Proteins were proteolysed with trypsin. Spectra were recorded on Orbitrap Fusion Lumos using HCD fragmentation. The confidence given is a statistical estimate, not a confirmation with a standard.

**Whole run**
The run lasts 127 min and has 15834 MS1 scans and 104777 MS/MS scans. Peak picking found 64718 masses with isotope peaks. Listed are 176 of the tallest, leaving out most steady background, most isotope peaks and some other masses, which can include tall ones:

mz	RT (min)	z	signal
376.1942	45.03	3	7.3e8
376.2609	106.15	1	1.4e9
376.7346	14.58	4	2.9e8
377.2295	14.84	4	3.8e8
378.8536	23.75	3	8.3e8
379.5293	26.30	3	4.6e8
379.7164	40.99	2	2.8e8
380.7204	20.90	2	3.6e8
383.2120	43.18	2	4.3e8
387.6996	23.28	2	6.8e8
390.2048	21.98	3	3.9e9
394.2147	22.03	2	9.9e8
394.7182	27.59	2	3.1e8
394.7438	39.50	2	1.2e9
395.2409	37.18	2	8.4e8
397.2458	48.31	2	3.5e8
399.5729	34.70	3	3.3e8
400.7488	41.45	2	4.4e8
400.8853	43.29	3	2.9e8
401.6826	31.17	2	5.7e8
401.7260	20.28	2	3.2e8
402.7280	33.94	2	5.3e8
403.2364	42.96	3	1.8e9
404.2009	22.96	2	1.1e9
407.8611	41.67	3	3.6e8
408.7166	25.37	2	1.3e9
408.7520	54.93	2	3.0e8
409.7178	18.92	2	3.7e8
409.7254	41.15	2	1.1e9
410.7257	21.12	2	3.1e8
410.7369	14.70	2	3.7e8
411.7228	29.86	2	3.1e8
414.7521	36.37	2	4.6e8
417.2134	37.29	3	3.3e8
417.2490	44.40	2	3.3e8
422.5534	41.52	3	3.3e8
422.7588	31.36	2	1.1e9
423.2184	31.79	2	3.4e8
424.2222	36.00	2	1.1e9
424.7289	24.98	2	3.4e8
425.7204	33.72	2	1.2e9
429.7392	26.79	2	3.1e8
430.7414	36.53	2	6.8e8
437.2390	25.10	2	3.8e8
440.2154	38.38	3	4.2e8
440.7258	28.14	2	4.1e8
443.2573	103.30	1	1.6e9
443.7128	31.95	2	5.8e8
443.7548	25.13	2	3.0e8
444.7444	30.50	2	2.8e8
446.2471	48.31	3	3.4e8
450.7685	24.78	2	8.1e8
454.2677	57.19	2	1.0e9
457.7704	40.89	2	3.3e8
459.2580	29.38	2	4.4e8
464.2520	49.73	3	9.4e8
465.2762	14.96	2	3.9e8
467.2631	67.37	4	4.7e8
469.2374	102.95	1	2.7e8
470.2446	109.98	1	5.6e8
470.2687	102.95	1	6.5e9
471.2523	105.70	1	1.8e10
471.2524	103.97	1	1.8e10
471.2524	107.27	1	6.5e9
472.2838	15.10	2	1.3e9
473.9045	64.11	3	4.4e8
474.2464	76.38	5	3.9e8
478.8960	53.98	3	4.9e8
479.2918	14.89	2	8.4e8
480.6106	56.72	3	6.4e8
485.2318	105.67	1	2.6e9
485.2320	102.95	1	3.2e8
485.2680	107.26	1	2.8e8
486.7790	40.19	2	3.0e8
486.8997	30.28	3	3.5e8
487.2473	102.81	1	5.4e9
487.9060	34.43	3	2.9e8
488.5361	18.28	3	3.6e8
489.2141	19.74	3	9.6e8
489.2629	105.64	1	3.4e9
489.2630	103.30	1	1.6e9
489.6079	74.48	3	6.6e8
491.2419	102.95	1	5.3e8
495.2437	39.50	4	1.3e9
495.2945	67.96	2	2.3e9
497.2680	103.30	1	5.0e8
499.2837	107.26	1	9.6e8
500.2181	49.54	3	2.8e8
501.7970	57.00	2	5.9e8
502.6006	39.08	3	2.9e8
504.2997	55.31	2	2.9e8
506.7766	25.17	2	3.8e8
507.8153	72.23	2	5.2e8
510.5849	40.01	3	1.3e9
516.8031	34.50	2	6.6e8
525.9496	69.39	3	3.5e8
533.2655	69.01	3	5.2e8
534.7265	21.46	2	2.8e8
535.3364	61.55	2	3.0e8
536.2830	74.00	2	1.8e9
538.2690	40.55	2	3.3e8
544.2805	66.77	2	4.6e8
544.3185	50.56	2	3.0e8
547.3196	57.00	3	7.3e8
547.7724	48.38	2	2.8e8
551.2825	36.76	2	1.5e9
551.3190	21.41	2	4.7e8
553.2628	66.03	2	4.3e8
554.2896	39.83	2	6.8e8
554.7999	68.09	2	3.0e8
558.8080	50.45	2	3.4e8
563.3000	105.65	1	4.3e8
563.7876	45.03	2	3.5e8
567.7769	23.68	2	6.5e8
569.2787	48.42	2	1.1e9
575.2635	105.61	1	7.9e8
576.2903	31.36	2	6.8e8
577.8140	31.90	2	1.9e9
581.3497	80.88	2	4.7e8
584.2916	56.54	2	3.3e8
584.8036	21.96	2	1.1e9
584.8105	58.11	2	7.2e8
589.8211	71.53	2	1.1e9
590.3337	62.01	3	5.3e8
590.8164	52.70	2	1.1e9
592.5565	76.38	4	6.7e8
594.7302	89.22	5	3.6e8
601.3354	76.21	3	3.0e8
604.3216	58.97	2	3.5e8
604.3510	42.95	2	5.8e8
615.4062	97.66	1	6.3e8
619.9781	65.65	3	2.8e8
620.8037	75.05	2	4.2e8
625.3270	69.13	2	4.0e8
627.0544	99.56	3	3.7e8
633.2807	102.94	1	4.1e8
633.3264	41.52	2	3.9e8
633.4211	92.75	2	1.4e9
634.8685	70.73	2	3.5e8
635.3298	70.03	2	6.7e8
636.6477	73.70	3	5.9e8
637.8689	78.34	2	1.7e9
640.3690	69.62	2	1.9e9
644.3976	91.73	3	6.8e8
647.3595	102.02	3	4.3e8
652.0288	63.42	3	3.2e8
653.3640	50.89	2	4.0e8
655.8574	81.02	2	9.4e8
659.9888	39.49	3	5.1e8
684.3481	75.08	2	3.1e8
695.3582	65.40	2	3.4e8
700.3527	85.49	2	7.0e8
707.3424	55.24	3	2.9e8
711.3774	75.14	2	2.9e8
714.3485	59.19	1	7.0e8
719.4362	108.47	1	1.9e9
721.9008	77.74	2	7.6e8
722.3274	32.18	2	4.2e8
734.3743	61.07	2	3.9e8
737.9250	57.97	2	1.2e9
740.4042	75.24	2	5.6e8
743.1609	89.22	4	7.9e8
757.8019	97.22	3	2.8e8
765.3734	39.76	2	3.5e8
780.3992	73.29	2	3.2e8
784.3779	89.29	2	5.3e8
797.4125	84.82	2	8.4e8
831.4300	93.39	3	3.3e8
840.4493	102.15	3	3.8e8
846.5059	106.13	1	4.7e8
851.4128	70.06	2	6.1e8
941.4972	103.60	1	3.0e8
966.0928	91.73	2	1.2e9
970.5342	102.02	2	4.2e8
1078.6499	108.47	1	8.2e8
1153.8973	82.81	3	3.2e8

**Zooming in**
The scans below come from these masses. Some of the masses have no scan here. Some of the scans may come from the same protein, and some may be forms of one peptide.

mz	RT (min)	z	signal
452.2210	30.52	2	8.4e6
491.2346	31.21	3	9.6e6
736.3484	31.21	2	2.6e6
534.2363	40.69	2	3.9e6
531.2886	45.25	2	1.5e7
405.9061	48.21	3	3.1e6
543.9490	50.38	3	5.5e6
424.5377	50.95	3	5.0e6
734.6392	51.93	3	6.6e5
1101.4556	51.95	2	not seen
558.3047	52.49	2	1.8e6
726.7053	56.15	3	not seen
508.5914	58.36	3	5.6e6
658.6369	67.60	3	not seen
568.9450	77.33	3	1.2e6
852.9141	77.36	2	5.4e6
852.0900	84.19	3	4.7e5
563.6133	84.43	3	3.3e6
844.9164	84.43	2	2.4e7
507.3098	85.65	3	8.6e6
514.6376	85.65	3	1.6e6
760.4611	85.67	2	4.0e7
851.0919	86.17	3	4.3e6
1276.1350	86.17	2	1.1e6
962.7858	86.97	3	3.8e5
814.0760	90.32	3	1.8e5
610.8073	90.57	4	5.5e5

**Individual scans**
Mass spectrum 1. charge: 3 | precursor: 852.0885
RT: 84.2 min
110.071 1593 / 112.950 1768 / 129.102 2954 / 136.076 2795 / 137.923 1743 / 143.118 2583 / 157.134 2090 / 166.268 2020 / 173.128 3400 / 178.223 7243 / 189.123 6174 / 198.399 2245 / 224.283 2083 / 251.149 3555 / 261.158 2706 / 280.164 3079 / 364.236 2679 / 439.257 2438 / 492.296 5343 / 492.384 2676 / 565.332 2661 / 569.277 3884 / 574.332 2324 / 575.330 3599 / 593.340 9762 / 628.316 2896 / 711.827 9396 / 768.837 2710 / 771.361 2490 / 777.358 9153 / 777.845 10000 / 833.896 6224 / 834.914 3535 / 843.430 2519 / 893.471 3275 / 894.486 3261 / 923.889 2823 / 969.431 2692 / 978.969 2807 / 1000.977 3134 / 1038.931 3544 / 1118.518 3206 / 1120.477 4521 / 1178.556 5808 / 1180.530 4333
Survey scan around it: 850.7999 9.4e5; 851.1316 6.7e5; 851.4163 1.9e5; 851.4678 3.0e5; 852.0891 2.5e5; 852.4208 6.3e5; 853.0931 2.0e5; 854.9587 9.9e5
Fragment matches: 110.07 is imm(H); 189.12 is y2; 251.15 is b2; 364.24 is b3; 492.30 is b4; 575.33 is b5-18; 593.34 is b5; 711.83 is b13^2+; 768.84 is b14-17^2+; 777.36 is b14^2+; 833.90 is b15^2+; 969.43 is b18-18^2+; 1118.52 is b21-17^2+; 1180.53 is b11
Suggested sequence: HLIQTPSGC(cam)GEQNMIGMTPTVIAV
Certainty: 90%

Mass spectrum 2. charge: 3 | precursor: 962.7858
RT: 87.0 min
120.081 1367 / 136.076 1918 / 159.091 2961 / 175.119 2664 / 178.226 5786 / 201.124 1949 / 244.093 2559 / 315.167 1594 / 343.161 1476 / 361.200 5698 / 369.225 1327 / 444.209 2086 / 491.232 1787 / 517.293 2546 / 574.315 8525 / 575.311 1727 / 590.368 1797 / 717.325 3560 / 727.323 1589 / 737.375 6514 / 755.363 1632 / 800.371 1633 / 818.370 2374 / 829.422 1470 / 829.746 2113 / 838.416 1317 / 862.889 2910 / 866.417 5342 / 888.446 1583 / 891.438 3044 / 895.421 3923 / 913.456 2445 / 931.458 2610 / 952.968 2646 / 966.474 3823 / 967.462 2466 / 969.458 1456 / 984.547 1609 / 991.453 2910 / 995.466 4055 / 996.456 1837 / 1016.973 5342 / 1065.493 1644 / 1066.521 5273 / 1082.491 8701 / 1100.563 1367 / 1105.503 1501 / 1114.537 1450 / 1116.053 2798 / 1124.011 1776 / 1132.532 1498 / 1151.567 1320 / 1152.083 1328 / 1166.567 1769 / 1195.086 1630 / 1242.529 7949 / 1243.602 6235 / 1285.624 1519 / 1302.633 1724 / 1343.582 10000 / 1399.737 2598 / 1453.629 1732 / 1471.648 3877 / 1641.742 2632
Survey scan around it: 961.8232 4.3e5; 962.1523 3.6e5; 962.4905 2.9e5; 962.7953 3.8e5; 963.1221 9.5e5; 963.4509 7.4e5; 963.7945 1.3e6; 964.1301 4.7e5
Fragment matches: 136.08 is imm(Y); 159.09 is imm(W); 175.12 is y1; 201.12 is internal VT; 244.09 is b3; 315.17 is a4; 343.16 is b4; 361.20 is y2; 444.21 is b5; 517.29 is y4; 574.32 is y5; 717.33 is b7; 727.32 is y12-18^2+; 737.38 is y6; 800.37 is b8-18; 818.37 is b8; 866.42 is y7; 913.46 is b9-18; 931.46 is b9; 969.46 is y17-18^2+; 995.47 is y8; 1082.49 is y9; 1114.54 is b11-18; 1132.53 is b11; 1242.53 is y10; 1285.62 is b13-17; 1302.63 is b13; 1343.58 is y11; 1453.63 is y12-18; 1471.65 is y12; 1641.74 is y14
Suggested sequence: GGEVTC(cam)LTLNSLGLQTC(cam)SEEYGGVWR
Certainty: 99%

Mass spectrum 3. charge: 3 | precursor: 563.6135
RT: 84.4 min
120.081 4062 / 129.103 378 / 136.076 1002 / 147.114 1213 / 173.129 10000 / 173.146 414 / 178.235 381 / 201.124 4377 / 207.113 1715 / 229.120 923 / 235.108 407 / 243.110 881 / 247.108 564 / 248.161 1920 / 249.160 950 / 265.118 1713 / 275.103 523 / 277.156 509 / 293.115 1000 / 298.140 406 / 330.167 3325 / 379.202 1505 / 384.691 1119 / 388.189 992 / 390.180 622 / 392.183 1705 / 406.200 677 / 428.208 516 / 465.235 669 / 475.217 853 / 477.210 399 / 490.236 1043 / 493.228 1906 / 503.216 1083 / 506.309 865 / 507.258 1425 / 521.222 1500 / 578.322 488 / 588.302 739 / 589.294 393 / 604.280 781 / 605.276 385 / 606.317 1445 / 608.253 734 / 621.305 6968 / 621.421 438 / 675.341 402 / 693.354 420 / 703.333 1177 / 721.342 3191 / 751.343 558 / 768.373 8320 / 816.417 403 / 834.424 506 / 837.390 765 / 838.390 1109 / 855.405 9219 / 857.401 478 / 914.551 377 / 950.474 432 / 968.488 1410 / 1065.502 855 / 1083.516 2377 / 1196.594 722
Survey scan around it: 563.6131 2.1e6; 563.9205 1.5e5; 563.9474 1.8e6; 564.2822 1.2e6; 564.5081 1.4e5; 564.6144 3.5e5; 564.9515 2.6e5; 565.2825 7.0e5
Fragment matches: 120.08 is imm(F); 129.10 is y1-18; 136.08 is imm(Y); 147.11 is y1; 173.13 is a2; 201.12 is b2; 207.11 is internal SF-28; 229.12 is internal LD; 235.11 is internal SF; 243.11 is internal NQ; 248.16 is y2; 249.16 is internal YL-28; 265.12 is internal EY-28; 275.10 is internal EY-18; 277.16 is internal YL; 293.12 is internal EY; 330.17 is b3; 379.20 is y3; 384.69 is y6^2+; 388.19 is internal LEY-18; 390.18 is internal FNQ; 392.18 is internal YLD; 406.20 is internal LEY; 428.21 is y7^2+; 465.24 is a4; 475.22 is b4-18; 477.21 is internal SFNQ; 490.24 is y4-17; 493.23 is b4; 507.26 is y4; 521.22 is internal EYLD; 578.32 is a5; 588.30 is b5-18; 604.28 is y5-17; 606.32 is b5; 621.31 is y5; 703.33 is b6-18; 721.34 is b6; 751.34 is y6-17; 768.37 is y6; 816.42 is b7-18; 834.42 is b7; 837.39 is y7-18; 855.41 is y7; 950.47 is y8-18; 968.49 is y8; 1065.50 is y9-18; 1083.52 is y9; 1196.59 is y10
Suggested sequence: SLEYLDLSFNQMTK
Certainty: 99%

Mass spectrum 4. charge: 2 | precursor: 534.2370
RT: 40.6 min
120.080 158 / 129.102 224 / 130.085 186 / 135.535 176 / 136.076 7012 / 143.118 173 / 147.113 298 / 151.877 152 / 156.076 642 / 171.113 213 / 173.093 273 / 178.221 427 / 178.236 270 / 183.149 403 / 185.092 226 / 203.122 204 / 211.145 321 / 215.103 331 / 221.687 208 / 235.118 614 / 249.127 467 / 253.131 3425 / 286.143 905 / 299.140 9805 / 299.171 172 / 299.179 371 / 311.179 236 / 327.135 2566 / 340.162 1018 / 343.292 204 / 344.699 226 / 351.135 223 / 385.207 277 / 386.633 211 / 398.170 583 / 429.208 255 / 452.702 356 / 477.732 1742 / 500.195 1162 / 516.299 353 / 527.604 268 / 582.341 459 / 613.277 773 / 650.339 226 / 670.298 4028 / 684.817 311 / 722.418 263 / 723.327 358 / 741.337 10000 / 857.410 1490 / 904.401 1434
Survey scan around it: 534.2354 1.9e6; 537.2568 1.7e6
Fragment matches: 136.08 is imm(Y); 143.12 is internal GL-28; 156.08 is y1; 171.11 is internal GL; 185.09 is internal SP; 235.12 is y2-18; 253.13 is y2; 299.14 is a2; 327.14 is b2; 340.16 is y3; 398.17 is b3; 452.70 is y8^2+; 500.20 is y4; 613.28 is y5; 670.30 is y6; 723.33 is y7-18; 741.34 is y7; 904.40 is y8
Suggested sequence: YYAGLC(cam)SPH
Certainty: 99%

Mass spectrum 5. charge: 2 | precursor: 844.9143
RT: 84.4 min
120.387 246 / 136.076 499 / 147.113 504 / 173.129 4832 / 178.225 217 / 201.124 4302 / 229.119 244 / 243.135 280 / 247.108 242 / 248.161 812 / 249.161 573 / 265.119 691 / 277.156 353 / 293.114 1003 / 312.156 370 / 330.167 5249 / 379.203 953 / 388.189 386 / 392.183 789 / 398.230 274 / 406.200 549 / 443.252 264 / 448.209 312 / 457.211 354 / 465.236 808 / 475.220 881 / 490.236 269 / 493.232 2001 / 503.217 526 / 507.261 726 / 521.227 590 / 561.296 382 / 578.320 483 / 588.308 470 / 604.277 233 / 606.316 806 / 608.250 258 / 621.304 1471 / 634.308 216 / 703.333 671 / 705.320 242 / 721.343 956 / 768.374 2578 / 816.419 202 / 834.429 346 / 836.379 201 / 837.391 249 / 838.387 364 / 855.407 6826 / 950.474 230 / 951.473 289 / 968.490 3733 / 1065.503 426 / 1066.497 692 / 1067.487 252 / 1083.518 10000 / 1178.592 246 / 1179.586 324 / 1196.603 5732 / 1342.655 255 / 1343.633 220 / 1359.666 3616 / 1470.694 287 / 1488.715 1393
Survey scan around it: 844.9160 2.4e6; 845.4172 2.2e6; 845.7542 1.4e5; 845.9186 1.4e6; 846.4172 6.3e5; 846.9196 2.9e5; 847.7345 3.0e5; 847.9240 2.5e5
Same neutral mass as scan 3, in a different charge state and at about the same time. Shared peaks include that scan's y3, y4, y5, y6, y7, y8, y9 and y10.
Fragment matches: 136.08 is imm(Y); 147.11 is y1; 173.13 is a2; 201.12 is b2; 229.12 is internal LD; 243.14 is internal LE; 248.16 is y2; 249.16 is internal YL-28; 265.12 is internal EY-28; 277.16 is internal YL; 293.11 is internal EY; 312.16 is b3-18; 330.17 is b3; 379.20 is y3; 388.19 is internal LEY-18; 392.18 is internal YLD; 406.20 is internal LEY; 465.24 is a4; 475.22 is b4-18; 490.24 is y4-17; 493.23 is b4; 507.26 is y4; 521.23 is internal EYLD; 578.32 is a5; 588.31 is b5-18; 604.28 is y5-17; 606.32 is b5; 621.30 is y5; 703.33 is b6-18; 721.34 is b6; 768.37 is y6; 816.42 is b7-18; 834.43 is b7; 837.39 is y7-18; 838.39 is y7-17; 855.41 is y7; 950.47 is y8-18; 951.47 is y8-17; 968.49 is y8; 1065.50 is y9-18; 1066.50 is y9-17; 1083.52 is y9; 1178.59 is y10-18; 1179.59 is y10-17; 1196.60 is y10; 1359.67 is y11; 1470.69 is y12-18; 1488.72 is y12
Suggested sequence: SLEYLDLSFNQMTK
Certainty: 99%

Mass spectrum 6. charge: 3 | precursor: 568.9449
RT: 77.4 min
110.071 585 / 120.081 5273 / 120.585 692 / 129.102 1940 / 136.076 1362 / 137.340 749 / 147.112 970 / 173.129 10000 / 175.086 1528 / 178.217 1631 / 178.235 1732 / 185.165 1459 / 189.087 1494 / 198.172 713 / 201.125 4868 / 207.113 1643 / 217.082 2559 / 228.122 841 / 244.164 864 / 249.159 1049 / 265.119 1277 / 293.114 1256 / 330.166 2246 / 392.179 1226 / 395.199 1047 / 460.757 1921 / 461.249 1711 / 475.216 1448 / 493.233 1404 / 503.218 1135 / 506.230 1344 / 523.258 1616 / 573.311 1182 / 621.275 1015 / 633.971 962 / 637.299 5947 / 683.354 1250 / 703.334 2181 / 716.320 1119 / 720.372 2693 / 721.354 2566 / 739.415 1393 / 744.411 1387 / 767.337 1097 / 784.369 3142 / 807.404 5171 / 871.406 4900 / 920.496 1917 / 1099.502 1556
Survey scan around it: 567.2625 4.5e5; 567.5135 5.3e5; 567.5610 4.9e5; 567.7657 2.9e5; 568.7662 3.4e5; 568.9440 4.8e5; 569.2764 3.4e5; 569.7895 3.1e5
Relative to scan 3, this peptide measures about 15.99 Da heavier. The peaks in common include scan 3's b2, b3, b4, b6 and y1. Moved by the same mass: scan 3's y3 to 395.20, y4 to 523.26, y5 to 637.30, y6 to 784.37, y7 to 871.41.
Fragment matches: 120.08 is imm(F); 129.10 is y1-18; 136.08 is imm(Y); 147.11 is y1; 173.13 is a2; 201.13 is b2; 265.12 is internal EY-28; 293.11 is internal EY; 330.17 is b3; 395.20 is y3; 475.22 is b4-18; 493.23 is b4; 506.23 is y4-17; 523.26 is y4; 637.30 is y5; 703.33 is b6-18; 720.37 is y6-64; 721.35 is b6; 767.34 is y6-17; 784.37 is y6; 807.40 is y7-64; 871.41 is y7; 1099.50 is y9
Suggested sequence: SLEYLDLSFNQM(ox)TK
Certainty: 99%

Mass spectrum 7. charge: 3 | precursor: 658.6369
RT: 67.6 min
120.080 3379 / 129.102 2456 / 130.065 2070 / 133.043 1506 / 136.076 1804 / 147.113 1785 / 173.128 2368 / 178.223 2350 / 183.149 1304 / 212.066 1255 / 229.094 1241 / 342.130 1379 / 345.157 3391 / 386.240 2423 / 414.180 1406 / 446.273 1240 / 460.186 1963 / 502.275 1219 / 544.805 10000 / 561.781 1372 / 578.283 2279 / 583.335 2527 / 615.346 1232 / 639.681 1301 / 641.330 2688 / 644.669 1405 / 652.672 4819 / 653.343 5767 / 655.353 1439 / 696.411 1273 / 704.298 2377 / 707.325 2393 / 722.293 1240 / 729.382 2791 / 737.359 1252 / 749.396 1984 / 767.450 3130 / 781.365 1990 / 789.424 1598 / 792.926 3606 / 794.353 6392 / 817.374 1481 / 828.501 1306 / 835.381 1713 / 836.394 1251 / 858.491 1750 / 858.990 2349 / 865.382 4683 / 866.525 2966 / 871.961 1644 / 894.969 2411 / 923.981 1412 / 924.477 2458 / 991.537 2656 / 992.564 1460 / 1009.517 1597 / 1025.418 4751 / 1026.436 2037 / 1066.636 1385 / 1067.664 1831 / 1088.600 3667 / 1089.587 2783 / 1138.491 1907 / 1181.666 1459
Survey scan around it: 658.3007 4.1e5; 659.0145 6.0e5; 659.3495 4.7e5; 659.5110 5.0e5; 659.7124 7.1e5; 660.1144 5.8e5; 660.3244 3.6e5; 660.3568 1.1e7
Fragment matches: 120.08 is imm(F); 129.10 is y1-18; 133.04 is imm(C(cam)); 147.11 is y1; 342.13 is b3-18; 345.16 is y7-18^2+; 578.28 is y6; 704.30 is b6-18; 707.33 is y7; 722.29 is b6; 794.35 is y8; 817.37 is b7-18; 835.38 is b7; 865.38 is y9; 1025.42 is y10; 1138.49 is y11
Suggested sequence: EETFNTLLC(cam)ASETGGSEK with an M+1 precursor
Certainty: 90%

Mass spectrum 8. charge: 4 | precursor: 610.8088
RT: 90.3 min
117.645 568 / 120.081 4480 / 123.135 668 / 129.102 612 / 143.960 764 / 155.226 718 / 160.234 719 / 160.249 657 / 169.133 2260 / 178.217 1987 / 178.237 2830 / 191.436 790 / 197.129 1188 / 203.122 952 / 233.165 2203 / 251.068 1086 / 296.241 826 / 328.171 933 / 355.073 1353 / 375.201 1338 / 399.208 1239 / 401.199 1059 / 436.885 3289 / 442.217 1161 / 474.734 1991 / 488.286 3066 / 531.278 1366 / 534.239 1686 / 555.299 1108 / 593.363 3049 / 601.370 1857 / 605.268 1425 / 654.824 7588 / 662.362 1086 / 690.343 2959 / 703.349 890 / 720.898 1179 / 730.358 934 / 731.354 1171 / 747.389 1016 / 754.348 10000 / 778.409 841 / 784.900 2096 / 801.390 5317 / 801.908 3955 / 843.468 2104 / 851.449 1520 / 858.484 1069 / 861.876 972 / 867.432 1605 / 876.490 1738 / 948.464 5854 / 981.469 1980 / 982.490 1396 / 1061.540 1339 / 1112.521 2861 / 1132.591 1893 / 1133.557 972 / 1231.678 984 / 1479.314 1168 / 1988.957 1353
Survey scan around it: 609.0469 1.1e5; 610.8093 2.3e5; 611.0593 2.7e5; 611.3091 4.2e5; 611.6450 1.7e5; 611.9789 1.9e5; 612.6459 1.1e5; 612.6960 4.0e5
Fragment matches: 120.08 is imm(F); 169.13 is internal PV-28; 197.13 is internal PV; 328.17 is internal PVM; 399.21 is y3; 401.20 is b7^2+; 436.89 is y11^3+; 474.73 is b8^2+; 531.28 is b9^2+; 534.24 is b4; 555.30 is internal PVMNL; 654.82 is y11^2+; 690.34 is y12^2+; 730.36 is b6; 754.35 is y6; 801.39 is b7; 867.43 is y7; 948.46 is b8; 981.47 is y8; 1061.54 is b9; 1112.52 is y9; 1132.59 is b10; 1133.56 is b20^2+
Suggested sequence: DDRFPVAFLAPVMNLPEEHSR
Certainty: 99%

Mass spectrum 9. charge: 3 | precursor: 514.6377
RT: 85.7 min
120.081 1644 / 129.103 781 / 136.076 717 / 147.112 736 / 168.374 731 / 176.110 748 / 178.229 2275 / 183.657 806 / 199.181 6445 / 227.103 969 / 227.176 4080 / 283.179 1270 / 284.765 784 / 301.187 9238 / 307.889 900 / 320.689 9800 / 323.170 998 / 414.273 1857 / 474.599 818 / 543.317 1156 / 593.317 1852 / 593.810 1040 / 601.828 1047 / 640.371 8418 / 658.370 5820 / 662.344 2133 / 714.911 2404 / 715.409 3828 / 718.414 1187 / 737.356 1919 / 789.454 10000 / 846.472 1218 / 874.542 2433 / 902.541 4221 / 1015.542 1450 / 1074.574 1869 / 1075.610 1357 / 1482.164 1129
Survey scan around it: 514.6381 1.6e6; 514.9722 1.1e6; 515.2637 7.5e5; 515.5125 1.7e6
Fragment matches: 129.10 is y1-18; 147.11 is y1; 199.18 is a2; 227.10 is internal PE; 227.18 is b2; 283.18 is y3-18; 301.19 is y3; 320.69 is y6^2+; 414.27 is y4; 543.32 is y5; 593.32 is y11-17^2+; 601.83 is y11^2+; 640.37 is y6; 658.37 is y12^2+; 714.91 is y13^2+; 715.41 is y13^2+ iso1; 718.41 is b6; 789.45 is b7; 874.54 is a8; 902.54 is b8; 1074.57 is y10
Suggested sequence: LLLQEVALPEIPGK with a sodium ion in place of a proton (+21.982 Da); the site is not settled
Certainty: 90%

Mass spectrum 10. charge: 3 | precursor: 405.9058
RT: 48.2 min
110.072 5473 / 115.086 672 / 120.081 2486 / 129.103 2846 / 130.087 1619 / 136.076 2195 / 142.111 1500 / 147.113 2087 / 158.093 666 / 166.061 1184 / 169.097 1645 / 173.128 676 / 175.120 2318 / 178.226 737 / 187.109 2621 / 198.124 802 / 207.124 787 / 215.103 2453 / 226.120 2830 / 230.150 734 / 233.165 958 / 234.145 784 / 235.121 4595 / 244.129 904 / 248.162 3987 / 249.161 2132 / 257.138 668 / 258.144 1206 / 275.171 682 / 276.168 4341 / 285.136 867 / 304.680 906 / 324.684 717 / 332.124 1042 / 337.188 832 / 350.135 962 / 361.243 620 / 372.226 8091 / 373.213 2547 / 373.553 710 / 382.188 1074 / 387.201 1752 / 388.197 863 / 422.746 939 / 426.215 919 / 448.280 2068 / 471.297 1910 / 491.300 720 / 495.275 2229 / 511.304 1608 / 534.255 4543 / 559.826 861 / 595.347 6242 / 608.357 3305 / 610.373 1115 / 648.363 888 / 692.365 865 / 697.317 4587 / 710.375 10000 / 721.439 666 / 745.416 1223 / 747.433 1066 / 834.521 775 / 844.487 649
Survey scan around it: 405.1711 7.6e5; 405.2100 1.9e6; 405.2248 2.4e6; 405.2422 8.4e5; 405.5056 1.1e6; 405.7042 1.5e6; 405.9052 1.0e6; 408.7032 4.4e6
Fragment matches: 110.07 is imm(H); 120.08 is imm(F); 129.10 is y1-18; 130.09 is y1-17; 147.11 is y1; 207.12 is a2; 235.12 is b2; 258.14 is y2-17; 275.17 is y2; 304.68 is b5^2+; 372.23 is y3; 373.21 is b6^2+; 373.55 is y9^3+; 382.19 is b3; 422.75 is b7^2+; 471.30 is y4; 491.30 is y8^2+; 495.28 is b4; 511.30 is internal HFLI; 559.83 is y9^2+; 608.36 is b5; 721.44 is y6; 745.42 is b6; 834.52 is y7; 844.49 is b7
Suggested sequence: PHFLIHVPQK
Certainty: 99%

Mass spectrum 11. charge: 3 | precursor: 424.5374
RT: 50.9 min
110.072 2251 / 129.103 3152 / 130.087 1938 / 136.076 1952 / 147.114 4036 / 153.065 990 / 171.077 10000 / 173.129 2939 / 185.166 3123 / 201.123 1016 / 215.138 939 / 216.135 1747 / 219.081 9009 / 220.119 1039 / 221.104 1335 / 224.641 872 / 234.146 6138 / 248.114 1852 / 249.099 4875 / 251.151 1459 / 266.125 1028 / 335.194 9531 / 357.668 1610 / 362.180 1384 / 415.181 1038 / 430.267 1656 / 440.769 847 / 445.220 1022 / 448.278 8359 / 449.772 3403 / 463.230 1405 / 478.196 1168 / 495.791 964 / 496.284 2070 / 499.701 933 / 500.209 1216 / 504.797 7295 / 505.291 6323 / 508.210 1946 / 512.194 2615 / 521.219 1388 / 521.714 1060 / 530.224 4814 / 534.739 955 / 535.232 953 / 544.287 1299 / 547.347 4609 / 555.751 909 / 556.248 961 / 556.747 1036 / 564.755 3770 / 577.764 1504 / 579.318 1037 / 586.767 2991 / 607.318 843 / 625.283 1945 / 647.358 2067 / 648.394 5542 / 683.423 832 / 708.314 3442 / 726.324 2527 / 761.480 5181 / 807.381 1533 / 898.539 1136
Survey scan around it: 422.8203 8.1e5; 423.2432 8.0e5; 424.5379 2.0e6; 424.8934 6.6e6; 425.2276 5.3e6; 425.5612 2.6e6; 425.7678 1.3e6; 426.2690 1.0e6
Fragment matches: -
Suggested sequence: no peptide assigned

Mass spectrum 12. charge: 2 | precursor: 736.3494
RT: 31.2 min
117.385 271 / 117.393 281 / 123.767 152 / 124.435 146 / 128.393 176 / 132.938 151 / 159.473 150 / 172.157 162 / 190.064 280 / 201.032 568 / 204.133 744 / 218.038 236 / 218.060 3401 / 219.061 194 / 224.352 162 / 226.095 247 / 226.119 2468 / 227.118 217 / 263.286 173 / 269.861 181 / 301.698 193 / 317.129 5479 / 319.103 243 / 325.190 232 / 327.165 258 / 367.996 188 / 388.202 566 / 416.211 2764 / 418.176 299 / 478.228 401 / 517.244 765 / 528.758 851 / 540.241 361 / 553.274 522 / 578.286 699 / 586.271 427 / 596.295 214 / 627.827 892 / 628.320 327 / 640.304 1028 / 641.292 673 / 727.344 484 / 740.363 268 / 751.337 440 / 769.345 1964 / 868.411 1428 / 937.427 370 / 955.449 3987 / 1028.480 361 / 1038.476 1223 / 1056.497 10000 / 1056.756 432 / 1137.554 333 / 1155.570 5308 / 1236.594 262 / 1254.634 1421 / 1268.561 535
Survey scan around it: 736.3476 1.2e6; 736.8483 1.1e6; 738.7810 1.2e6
Fragment matches: 190.06 is a2; 204.13 is y2; 218.06 is b2; 317.13 is b3; 416.21 is y4; 478.23 is y9^2+; 517.24 is b5; 528.76 is y10^2+; 553.27 is y5; 578.29 is y11^2+; 586.27 is b6-18; 627.83 is y12^2+; 640.30 is y6; 727.34 is prec-18^2+; 751.34 is y7-18; 769.35 is y7; 868.41 is y8; 937.43 is y9-18; 955.45 is y9; 1038.48 is b10-18; 1137.55 is y11-18; 1155.57 is y11; 1254.63 is y12; 1268.56 is b12
Suggested sequence: GC(cam)VVTSVESHPDGK
Certainty: 99%

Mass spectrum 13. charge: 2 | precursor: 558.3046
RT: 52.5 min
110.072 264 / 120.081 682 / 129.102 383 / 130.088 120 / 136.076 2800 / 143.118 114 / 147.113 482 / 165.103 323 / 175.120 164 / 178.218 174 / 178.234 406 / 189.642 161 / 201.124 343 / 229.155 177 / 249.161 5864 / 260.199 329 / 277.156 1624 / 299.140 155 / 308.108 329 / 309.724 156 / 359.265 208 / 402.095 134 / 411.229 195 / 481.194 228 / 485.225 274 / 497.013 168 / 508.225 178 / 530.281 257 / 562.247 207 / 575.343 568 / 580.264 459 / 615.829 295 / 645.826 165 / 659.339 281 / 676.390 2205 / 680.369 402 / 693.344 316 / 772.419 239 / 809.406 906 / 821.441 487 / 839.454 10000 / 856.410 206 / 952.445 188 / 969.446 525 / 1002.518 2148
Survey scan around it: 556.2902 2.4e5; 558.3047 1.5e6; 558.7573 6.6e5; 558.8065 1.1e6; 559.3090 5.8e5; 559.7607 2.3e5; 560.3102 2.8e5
Fragment matches: 129.10 is y1-18; 130.09 is y1-17; 136.08 is imm(Y); 147.11 is y1; 249.16 is a2; 260.20 is y2; 277.16 is b2; 359.27 is y3; 411.23 is y7-18^2+; 481.19 is internal YTSE; 575.34 is y5; 676.39 is y6; 821.44 is y7-18; 839.45 is y7; 856.41 is b7; 1002.52 is y8
Suggested sequence: LYYTSEVIK
Certainty: 99%

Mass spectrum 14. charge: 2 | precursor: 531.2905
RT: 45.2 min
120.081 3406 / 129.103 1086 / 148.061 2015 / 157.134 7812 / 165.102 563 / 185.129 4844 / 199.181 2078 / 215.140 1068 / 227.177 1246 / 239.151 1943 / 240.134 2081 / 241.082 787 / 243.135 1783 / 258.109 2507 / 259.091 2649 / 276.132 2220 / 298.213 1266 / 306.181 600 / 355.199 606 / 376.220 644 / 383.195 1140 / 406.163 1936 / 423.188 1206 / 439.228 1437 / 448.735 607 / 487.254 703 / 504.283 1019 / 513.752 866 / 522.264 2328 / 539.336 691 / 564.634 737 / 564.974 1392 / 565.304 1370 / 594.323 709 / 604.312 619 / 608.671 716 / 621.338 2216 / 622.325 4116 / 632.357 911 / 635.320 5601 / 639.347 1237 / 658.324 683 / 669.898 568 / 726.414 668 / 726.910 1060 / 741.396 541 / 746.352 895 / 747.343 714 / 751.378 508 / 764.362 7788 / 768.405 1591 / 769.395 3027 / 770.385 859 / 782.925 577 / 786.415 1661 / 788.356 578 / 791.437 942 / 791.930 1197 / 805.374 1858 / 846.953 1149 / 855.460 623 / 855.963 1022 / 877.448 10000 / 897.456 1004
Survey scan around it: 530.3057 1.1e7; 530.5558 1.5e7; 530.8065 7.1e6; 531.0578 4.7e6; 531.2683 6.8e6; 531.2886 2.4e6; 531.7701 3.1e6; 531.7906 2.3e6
Fragment matches: 129.10 is y1-18; 157.13 is a2; 185.13 is b2; 298.21 is b3; 376.22 is y3; 439.23 is y7^2+; 487.25 is y4-17; 504.28 is y4; 635.32 is y5; 746.35 is y6-18; 747.34 is y6-17; 764.36 is y6; 877.45 is y7; 897.46 is b8-18
Suggested sequence: ALLEMQQTK
Certainty: 99%

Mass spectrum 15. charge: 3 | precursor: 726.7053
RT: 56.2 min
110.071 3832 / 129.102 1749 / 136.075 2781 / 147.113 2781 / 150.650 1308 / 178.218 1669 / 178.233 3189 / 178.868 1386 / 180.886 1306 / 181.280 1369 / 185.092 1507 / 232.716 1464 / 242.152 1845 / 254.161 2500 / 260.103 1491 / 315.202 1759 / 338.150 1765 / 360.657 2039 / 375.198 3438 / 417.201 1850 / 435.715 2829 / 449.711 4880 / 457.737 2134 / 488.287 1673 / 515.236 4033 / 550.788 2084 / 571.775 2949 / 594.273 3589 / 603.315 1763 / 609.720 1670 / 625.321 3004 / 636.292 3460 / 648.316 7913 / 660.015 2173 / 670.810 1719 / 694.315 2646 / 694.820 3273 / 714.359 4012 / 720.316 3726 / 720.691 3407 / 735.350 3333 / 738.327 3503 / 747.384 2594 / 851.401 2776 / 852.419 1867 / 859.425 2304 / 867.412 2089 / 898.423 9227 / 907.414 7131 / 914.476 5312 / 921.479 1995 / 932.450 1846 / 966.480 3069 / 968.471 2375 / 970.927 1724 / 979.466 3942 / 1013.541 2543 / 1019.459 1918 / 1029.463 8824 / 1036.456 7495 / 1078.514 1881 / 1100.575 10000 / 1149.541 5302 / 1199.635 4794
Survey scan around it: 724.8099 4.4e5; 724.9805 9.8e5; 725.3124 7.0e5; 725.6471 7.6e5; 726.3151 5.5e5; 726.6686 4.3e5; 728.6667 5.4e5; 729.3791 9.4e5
Fragment matches: 110.07 is imm(H); 129.10 is y1-18; 147.11 is y1; 315.20 is y3; 338.15 is b3; 360.66 is b8-18^2+; 417.20 is b9-18^2+; 457.74 is y8^2+; 550.79 is y10^2+; 714.36 is y6; 720.32 is b8-18; 720.69 is prec-18^3+; 738.33 is b8; 851.40 is b9; 914.48 is y8; 932.45 is b18^2+; 979.47 is b10; 1013.54 is y9; 1078.51 is b11; 1100.58 is y10; 1199.64 is y11
Suggested sequence: EAHGGQGTIQVSVTVHDFPAK
Certainty: 99%

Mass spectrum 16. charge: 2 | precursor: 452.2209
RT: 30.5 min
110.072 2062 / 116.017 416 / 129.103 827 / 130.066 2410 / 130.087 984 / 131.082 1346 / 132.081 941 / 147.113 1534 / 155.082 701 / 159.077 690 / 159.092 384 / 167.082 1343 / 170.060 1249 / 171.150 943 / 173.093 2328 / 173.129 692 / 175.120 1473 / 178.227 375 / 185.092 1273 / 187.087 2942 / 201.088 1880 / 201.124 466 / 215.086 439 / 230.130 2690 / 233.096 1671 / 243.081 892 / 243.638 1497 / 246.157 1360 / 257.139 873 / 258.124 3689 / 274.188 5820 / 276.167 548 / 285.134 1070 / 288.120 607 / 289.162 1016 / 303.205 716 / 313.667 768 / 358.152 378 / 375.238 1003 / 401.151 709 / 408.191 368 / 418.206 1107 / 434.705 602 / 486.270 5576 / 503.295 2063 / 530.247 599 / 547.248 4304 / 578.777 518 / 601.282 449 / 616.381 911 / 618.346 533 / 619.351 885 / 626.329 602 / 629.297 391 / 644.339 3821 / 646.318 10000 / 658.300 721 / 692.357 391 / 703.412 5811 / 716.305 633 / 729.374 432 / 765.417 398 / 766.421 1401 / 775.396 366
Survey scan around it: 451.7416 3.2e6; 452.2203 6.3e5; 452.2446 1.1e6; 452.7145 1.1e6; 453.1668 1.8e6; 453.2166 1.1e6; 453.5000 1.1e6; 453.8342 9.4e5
Fragment matches: 159.09 is imm(W); 175.12 is y1; 230.13 is a2; 258.12 is b2; 289.16 is y2; 408.19 is y6-17^2+; 418.21 is y3; 547.25 is y4; 629.30 is y5-17; 646.32 is y5
Suggested sequence: AWVEENR
Certainty: 95%

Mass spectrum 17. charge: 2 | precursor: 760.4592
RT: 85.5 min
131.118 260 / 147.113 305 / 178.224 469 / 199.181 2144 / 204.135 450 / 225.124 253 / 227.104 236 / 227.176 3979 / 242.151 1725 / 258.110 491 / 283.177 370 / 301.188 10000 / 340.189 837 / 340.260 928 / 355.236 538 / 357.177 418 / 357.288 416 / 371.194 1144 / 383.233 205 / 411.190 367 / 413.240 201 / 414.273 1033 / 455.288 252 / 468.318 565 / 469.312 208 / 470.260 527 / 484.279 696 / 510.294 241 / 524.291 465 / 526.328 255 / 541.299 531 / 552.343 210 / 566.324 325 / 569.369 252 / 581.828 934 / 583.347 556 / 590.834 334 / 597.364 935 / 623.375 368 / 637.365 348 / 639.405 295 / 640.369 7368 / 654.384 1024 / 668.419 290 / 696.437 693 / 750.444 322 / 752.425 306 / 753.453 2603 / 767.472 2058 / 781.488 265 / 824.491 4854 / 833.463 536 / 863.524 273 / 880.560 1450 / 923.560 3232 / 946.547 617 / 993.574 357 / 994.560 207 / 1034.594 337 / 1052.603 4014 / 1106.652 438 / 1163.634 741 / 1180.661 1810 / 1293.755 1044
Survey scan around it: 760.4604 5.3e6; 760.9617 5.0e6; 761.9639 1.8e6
Relative to scan 9, this peptide measures about 21.99 Da lighter. Shared peaks include scan 9's b2, y1, y3, y4 and y6. Shifted by that mass, divided by the ion's charge: scan 9's b6 to 696.44, b7 to 767.47, b8 to 880.56, y10 to 1052.60, y11^2+ to 590.83.
Fragment matches: 147.11 is y1; 199.18 is a2; 204.14 is y2; 227.10 is internal PE; 227.18 is b2; 242.15 is internal LQ; 258.11 is internal QE; 283.18 is y3-18; 301.19 is y3; 340.19 is internal LPE; 340.26 is b3; 355.24 is internal LLQ; 357.18 is internal QEV; 371.19 is internal LQE; 413.24 is internal EVAL; 414.27 is y4; 468.32 is b4; 470.26 is internal LQEV; 484.28 is internal LLQE; 569.37 is a5; 581.83 is y11-18^2+; 590.83 is y11^2+; 597.36 is b5; 640.37 is y6; 696.44 is b6; 750.44 is b7-17; 753.45 is y7; 767.47 is b7; 824.49 is y8; 863.52 is b8-17; 880.56 is b8; 923.56 is y9; 1034.59 is y10-18; 1052.60 is y10; 1106.65 is b10; 1163.63 is y11-17; 1180.66 is y11; 1293.76 is y12
Suggested sequence: LLLQEVALPEIPGK
Certainty: 99%

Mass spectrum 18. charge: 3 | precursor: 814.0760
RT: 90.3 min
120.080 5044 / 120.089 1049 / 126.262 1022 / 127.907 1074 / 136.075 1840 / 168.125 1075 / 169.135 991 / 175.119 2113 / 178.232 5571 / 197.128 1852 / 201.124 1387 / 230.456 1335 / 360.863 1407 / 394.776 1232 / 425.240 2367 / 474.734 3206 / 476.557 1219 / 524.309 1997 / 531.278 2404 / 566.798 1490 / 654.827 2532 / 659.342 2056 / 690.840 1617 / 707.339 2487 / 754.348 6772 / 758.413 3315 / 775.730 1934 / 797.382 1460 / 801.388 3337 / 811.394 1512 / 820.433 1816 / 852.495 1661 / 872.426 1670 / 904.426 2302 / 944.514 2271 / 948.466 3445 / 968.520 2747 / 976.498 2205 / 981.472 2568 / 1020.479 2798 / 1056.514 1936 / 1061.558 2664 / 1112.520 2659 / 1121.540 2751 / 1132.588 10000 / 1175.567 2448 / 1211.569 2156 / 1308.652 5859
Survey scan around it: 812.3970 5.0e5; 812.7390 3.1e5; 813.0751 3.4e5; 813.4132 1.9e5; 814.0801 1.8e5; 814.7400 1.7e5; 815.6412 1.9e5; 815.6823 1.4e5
The same neutral mass as scan 8, at another charge and at about the same time. Recurring here: scan 8's b8^2+, b9, b9^2+, b10, y6, y8, y9 and y11^2+.
Fragment matches: 120.08 is imm(F); 169.14 is internal PV-28; 175.12 is y1; 197.13 is internal PV; 474.73 is b8^2+; 531.28 is b9^2+; 566.80 is b10^2+; 654.83 is y11^2+; 754.35 is y6; 801.39 is b7; 820.43 is y14^2+; 948.47 is b8; 981.47 is y8; 1061.56 is b9; 1112.52 is y9; 1132.59 is b10; 1211.57 is y10; 1308.65 is y11
Suggested sequence: DDRFPVAFLAPVMNLPEEHSR
Certainty: 90%

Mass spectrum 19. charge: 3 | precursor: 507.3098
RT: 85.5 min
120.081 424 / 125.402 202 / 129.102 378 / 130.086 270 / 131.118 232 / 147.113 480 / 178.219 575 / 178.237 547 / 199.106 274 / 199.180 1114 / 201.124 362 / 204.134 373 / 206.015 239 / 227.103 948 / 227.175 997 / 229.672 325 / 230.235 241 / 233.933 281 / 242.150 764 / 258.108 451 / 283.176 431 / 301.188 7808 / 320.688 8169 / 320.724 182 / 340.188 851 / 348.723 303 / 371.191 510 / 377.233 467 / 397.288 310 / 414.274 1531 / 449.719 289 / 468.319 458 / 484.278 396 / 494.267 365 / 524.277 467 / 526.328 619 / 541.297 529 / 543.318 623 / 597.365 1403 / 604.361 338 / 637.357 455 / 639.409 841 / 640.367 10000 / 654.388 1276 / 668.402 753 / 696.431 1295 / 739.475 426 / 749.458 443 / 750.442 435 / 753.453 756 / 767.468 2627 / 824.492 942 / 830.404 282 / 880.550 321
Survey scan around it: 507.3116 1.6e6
The same neutral mass as scan 17, in a different charge state and at about the same time. Recurring here: that scan's b8, y1, y2, y3, y4, y6, y7 and y8.
Fragment matches: 129.10 is y1-18; 130.09 is y1-17; 147.11 is y1; 199.11 is internal PE-28; 199.18 is a2; 204.13 is y2; 227.10 is internal PE; 227.18 is b2; 242.15 is internal LQ; 258.11 is internal QE; 283.18 is y3-18; 301.19 is y3; 320.69 is y6^2+; 340.19 is internal LPE; 371.19 is internal LQE; 377.23 is y7^2+; 414.27 is y4; 468.32 is b4; 484.28 is internal LLQE; 543.32 is y5; 597.37 is b5; 640.37 is y6; 696.43 is b6; 739.48 is a7; 749.46 is b7-18; 750.44 is b7-17; 753.45 is y7; 767.47 is b7; 824.49 is y8; 880.55 is b8
Suggested sequence: LLLQEVALPEIPGK
Certainty: 99%

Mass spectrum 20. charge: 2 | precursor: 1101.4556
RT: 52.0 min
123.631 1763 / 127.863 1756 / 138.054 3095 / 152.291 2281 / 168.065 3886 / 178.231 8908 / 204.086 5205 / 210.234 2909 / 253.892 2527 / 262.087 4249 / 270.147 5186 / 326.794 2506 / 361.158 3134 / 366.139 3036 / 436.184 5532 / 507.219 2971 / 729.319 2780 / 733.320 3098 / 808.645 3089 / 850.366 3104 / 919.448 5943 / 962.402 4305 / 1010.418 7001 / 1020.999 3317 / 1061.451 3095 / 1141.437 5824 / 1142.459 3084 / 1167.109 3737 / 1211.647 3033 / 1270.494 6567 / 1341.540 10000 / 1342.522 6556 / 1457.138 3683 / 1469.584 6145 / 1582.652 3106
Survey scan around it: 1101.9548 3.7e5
Fragment matches: 262.09 is b2; 361.16 is b3; 436.18 is y3; 507.22 is y4; 733.32 is b7; 850.37 is y7; 962.40 is y17-17^2+; 1010.42 is y8; 1061.45 is b10; 1141.44 is y9; 1270.49 is y10; 1341.54 is y11; 1469.58 is y12; 1582.65 is y13
Suggested sequence: TC(cam)VGSDLQAEMC(cam)NTQAC(cam)EK
Certainty: 99%

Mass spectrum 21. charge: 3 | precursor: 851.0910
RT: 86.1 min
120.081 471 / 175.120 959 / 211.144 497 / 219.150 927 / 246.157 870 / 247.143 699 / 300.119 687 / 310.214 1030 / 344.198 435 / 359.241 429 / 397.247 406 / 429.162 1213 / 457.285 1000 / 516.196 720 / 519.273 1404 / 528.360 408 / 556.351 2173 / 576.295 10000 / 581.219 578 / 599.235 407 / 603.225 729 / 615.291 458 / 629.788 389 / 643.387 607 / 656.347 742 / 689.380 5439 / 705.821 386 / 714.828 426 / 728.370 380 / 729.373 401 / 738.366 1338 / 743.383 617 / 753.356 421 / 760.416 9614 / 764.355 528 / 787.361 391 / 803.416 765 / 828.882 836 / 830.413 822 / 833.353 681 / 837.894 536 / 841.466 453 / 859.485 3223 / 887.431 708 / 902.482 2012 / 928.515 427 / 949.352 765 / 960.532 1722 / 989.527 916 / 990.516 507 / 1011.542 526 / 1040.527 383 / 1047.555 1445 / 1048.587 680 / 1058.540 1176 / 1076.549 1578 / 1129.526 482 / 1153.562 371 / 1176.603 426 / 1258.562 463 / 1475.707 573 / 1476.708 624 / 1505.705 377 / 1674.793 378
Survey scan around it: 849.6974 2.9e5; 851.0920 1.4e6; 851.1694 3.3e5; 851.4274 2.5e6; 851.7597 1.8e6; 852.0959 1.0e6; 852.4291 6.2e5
Fragment matches: 120.08 is imm(F); 175.12 is y1; 211.14 is internal PL; 219.15 is a2; 246.16 is y2; 247.14 is b2; 300.12 is internal PSD; 310.21 is internal PLV; 344.20 is b3; 359.24 is y3; 397.25 is internal PLVS; 429.16 is internal PSDE; 457.29 is b4; 516.20 is internal PSDES; 519.27 is y4; 528.36 is a5; 556.35 is b5; 576.30 is y5; 643.39 is b6; 656.35 is internal PLVSC(cam)V; 689.38 is y6; 738.37 is y14^2+; 743.38 is y7-17; 760.42 is y7; 803.42 is b7; 859.49 is y8; 902.48 is b8; 960.53 is y9; 1058.54 is b10-18; 1076.55 is b10; 1176.60 is y11
Suggested sequence: VFPLVSC(cam)VSSPSDESTVALGC(cam)LAR
Certainty: 99%

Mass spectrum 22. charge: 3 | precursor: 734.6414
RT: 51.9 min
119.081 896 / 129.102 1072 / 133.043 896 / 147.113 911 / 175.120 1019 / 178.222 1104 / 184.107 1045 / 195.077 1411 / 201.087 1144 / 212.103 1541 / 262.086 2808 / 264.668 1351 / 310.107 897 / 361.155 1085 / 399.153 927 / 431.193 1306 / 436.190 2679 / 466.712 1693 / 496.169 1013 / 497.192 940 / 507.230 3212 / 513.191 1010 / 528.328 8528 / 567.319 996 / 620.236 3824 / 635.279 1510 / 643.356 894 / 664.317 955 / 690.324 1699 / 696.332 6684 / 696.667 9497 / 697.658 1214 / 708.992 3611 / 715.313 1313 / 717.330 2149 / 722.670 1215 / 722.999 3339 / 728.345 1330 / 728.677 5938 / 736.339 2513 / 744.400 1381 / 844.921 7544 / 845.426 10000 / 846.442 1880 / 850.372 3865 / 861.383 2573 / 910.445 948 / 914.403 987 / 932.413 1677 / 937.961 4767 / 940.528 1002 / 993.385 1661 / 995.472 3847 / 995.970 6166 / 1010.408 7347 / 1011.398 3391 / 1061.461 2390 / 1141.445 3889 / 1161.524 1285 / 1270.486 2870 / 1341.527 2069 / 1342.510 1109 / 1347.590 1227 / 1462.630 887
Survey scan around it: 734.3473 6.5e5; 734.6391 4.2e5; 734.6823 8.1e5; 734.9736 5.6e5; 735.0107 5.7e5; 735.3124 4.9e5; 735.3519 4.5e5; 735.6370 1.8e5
The same neutral mass as scan 20, in a different charge state and at about the same time. The peaks in common include scan 20's b10, y3, y4, y7, y8, y9, y10 and y11.
Fragment matches: 129.10 is y1-18; 133.04 is imm(C(cam)); 147.11 is y1; 262.09 is b2; 361.16 is b3; 436.19 is y3; 497.19 is y8-17^2+; 507.23 is y4; 620.24 is b6; 635.28 is y5; 715.31 is b7-18; 736.34 is y6; 850.37 is y7; 861.38 is b8; 914.40 is b9-18; 932.41 is b9; 993.39 is y8-17; 1010.41 is y8; 1061.46 is b10; 1141.45 is y9; 1270.49 is y10; 1341.53 is y11
Suggested sequence: TC(cam)VGSDLQAEMC(cam)NTQAC(cam)EK
Certainty: 99%

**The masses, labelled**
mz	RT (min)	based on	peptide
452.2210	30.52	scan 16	AWVEENR
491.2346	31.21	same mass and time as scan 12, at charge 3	GC(cam)VVTSVESHPDGK
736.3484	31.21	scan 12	GC(cam)VVTSVESHPDGK
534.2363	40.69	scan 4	YYAGLC(cam)SPH
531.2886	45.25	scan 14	ALLEMQQTK
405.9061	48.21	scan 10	PHFLIHVPQK
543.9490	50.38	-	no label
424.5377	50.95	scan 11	no label
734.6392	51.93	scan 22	TC(cam)VGSDLQAEMC(cam)NTQAC(cam)EK
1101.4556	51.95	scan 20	TC(cam)VGSDLQAEMC(cam)NTQAC(cam)EK
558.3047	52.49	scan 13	LYYTSEVIK
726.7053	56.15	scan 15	EAHGGQGTIQVSVTVHDFPAK
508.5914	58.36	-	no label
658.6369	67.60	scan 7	EETFNTLLC(cam)ASETGGSEK with an M+1 precursor
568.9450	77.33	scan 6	SLEYLDLSFNQM(ox)TK
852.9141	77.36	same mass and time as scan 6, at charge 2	SLEYLDLSFNQM(ox)TK
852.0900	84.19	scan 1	HLIQTPSGC(cam)GEQNMIGMTPTVIAV
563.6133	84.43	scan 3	SLEYLDLSFNQMTK
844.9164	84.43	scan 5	SLEYLDLSFNQMTK
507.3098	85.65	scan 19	LLLQEVALPEIPGK
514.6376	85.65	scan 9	LLLQEVALPEIPGK plus a sodium ion in place of a proton (+21.982 Da), site not determined
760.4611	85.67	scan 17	LLLQEVALPEIPGK
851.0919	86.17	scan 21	VFPLVSC(cam)VSSPSDESTVALGC(cam)LAR
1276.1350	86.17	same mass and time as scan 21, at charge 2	VFPLVSC(cam)VSSPSDESTVALGC(cam)LAR
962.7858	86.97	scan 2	GGEVTC(cam)LTLNSLGLQTC(cam)SEEYGGVWR
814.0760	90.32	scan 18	DDRFPVAFLAPVMNLPEEHSR
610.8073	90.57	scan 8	DDRFPVAFLAPVMNLPEEHSR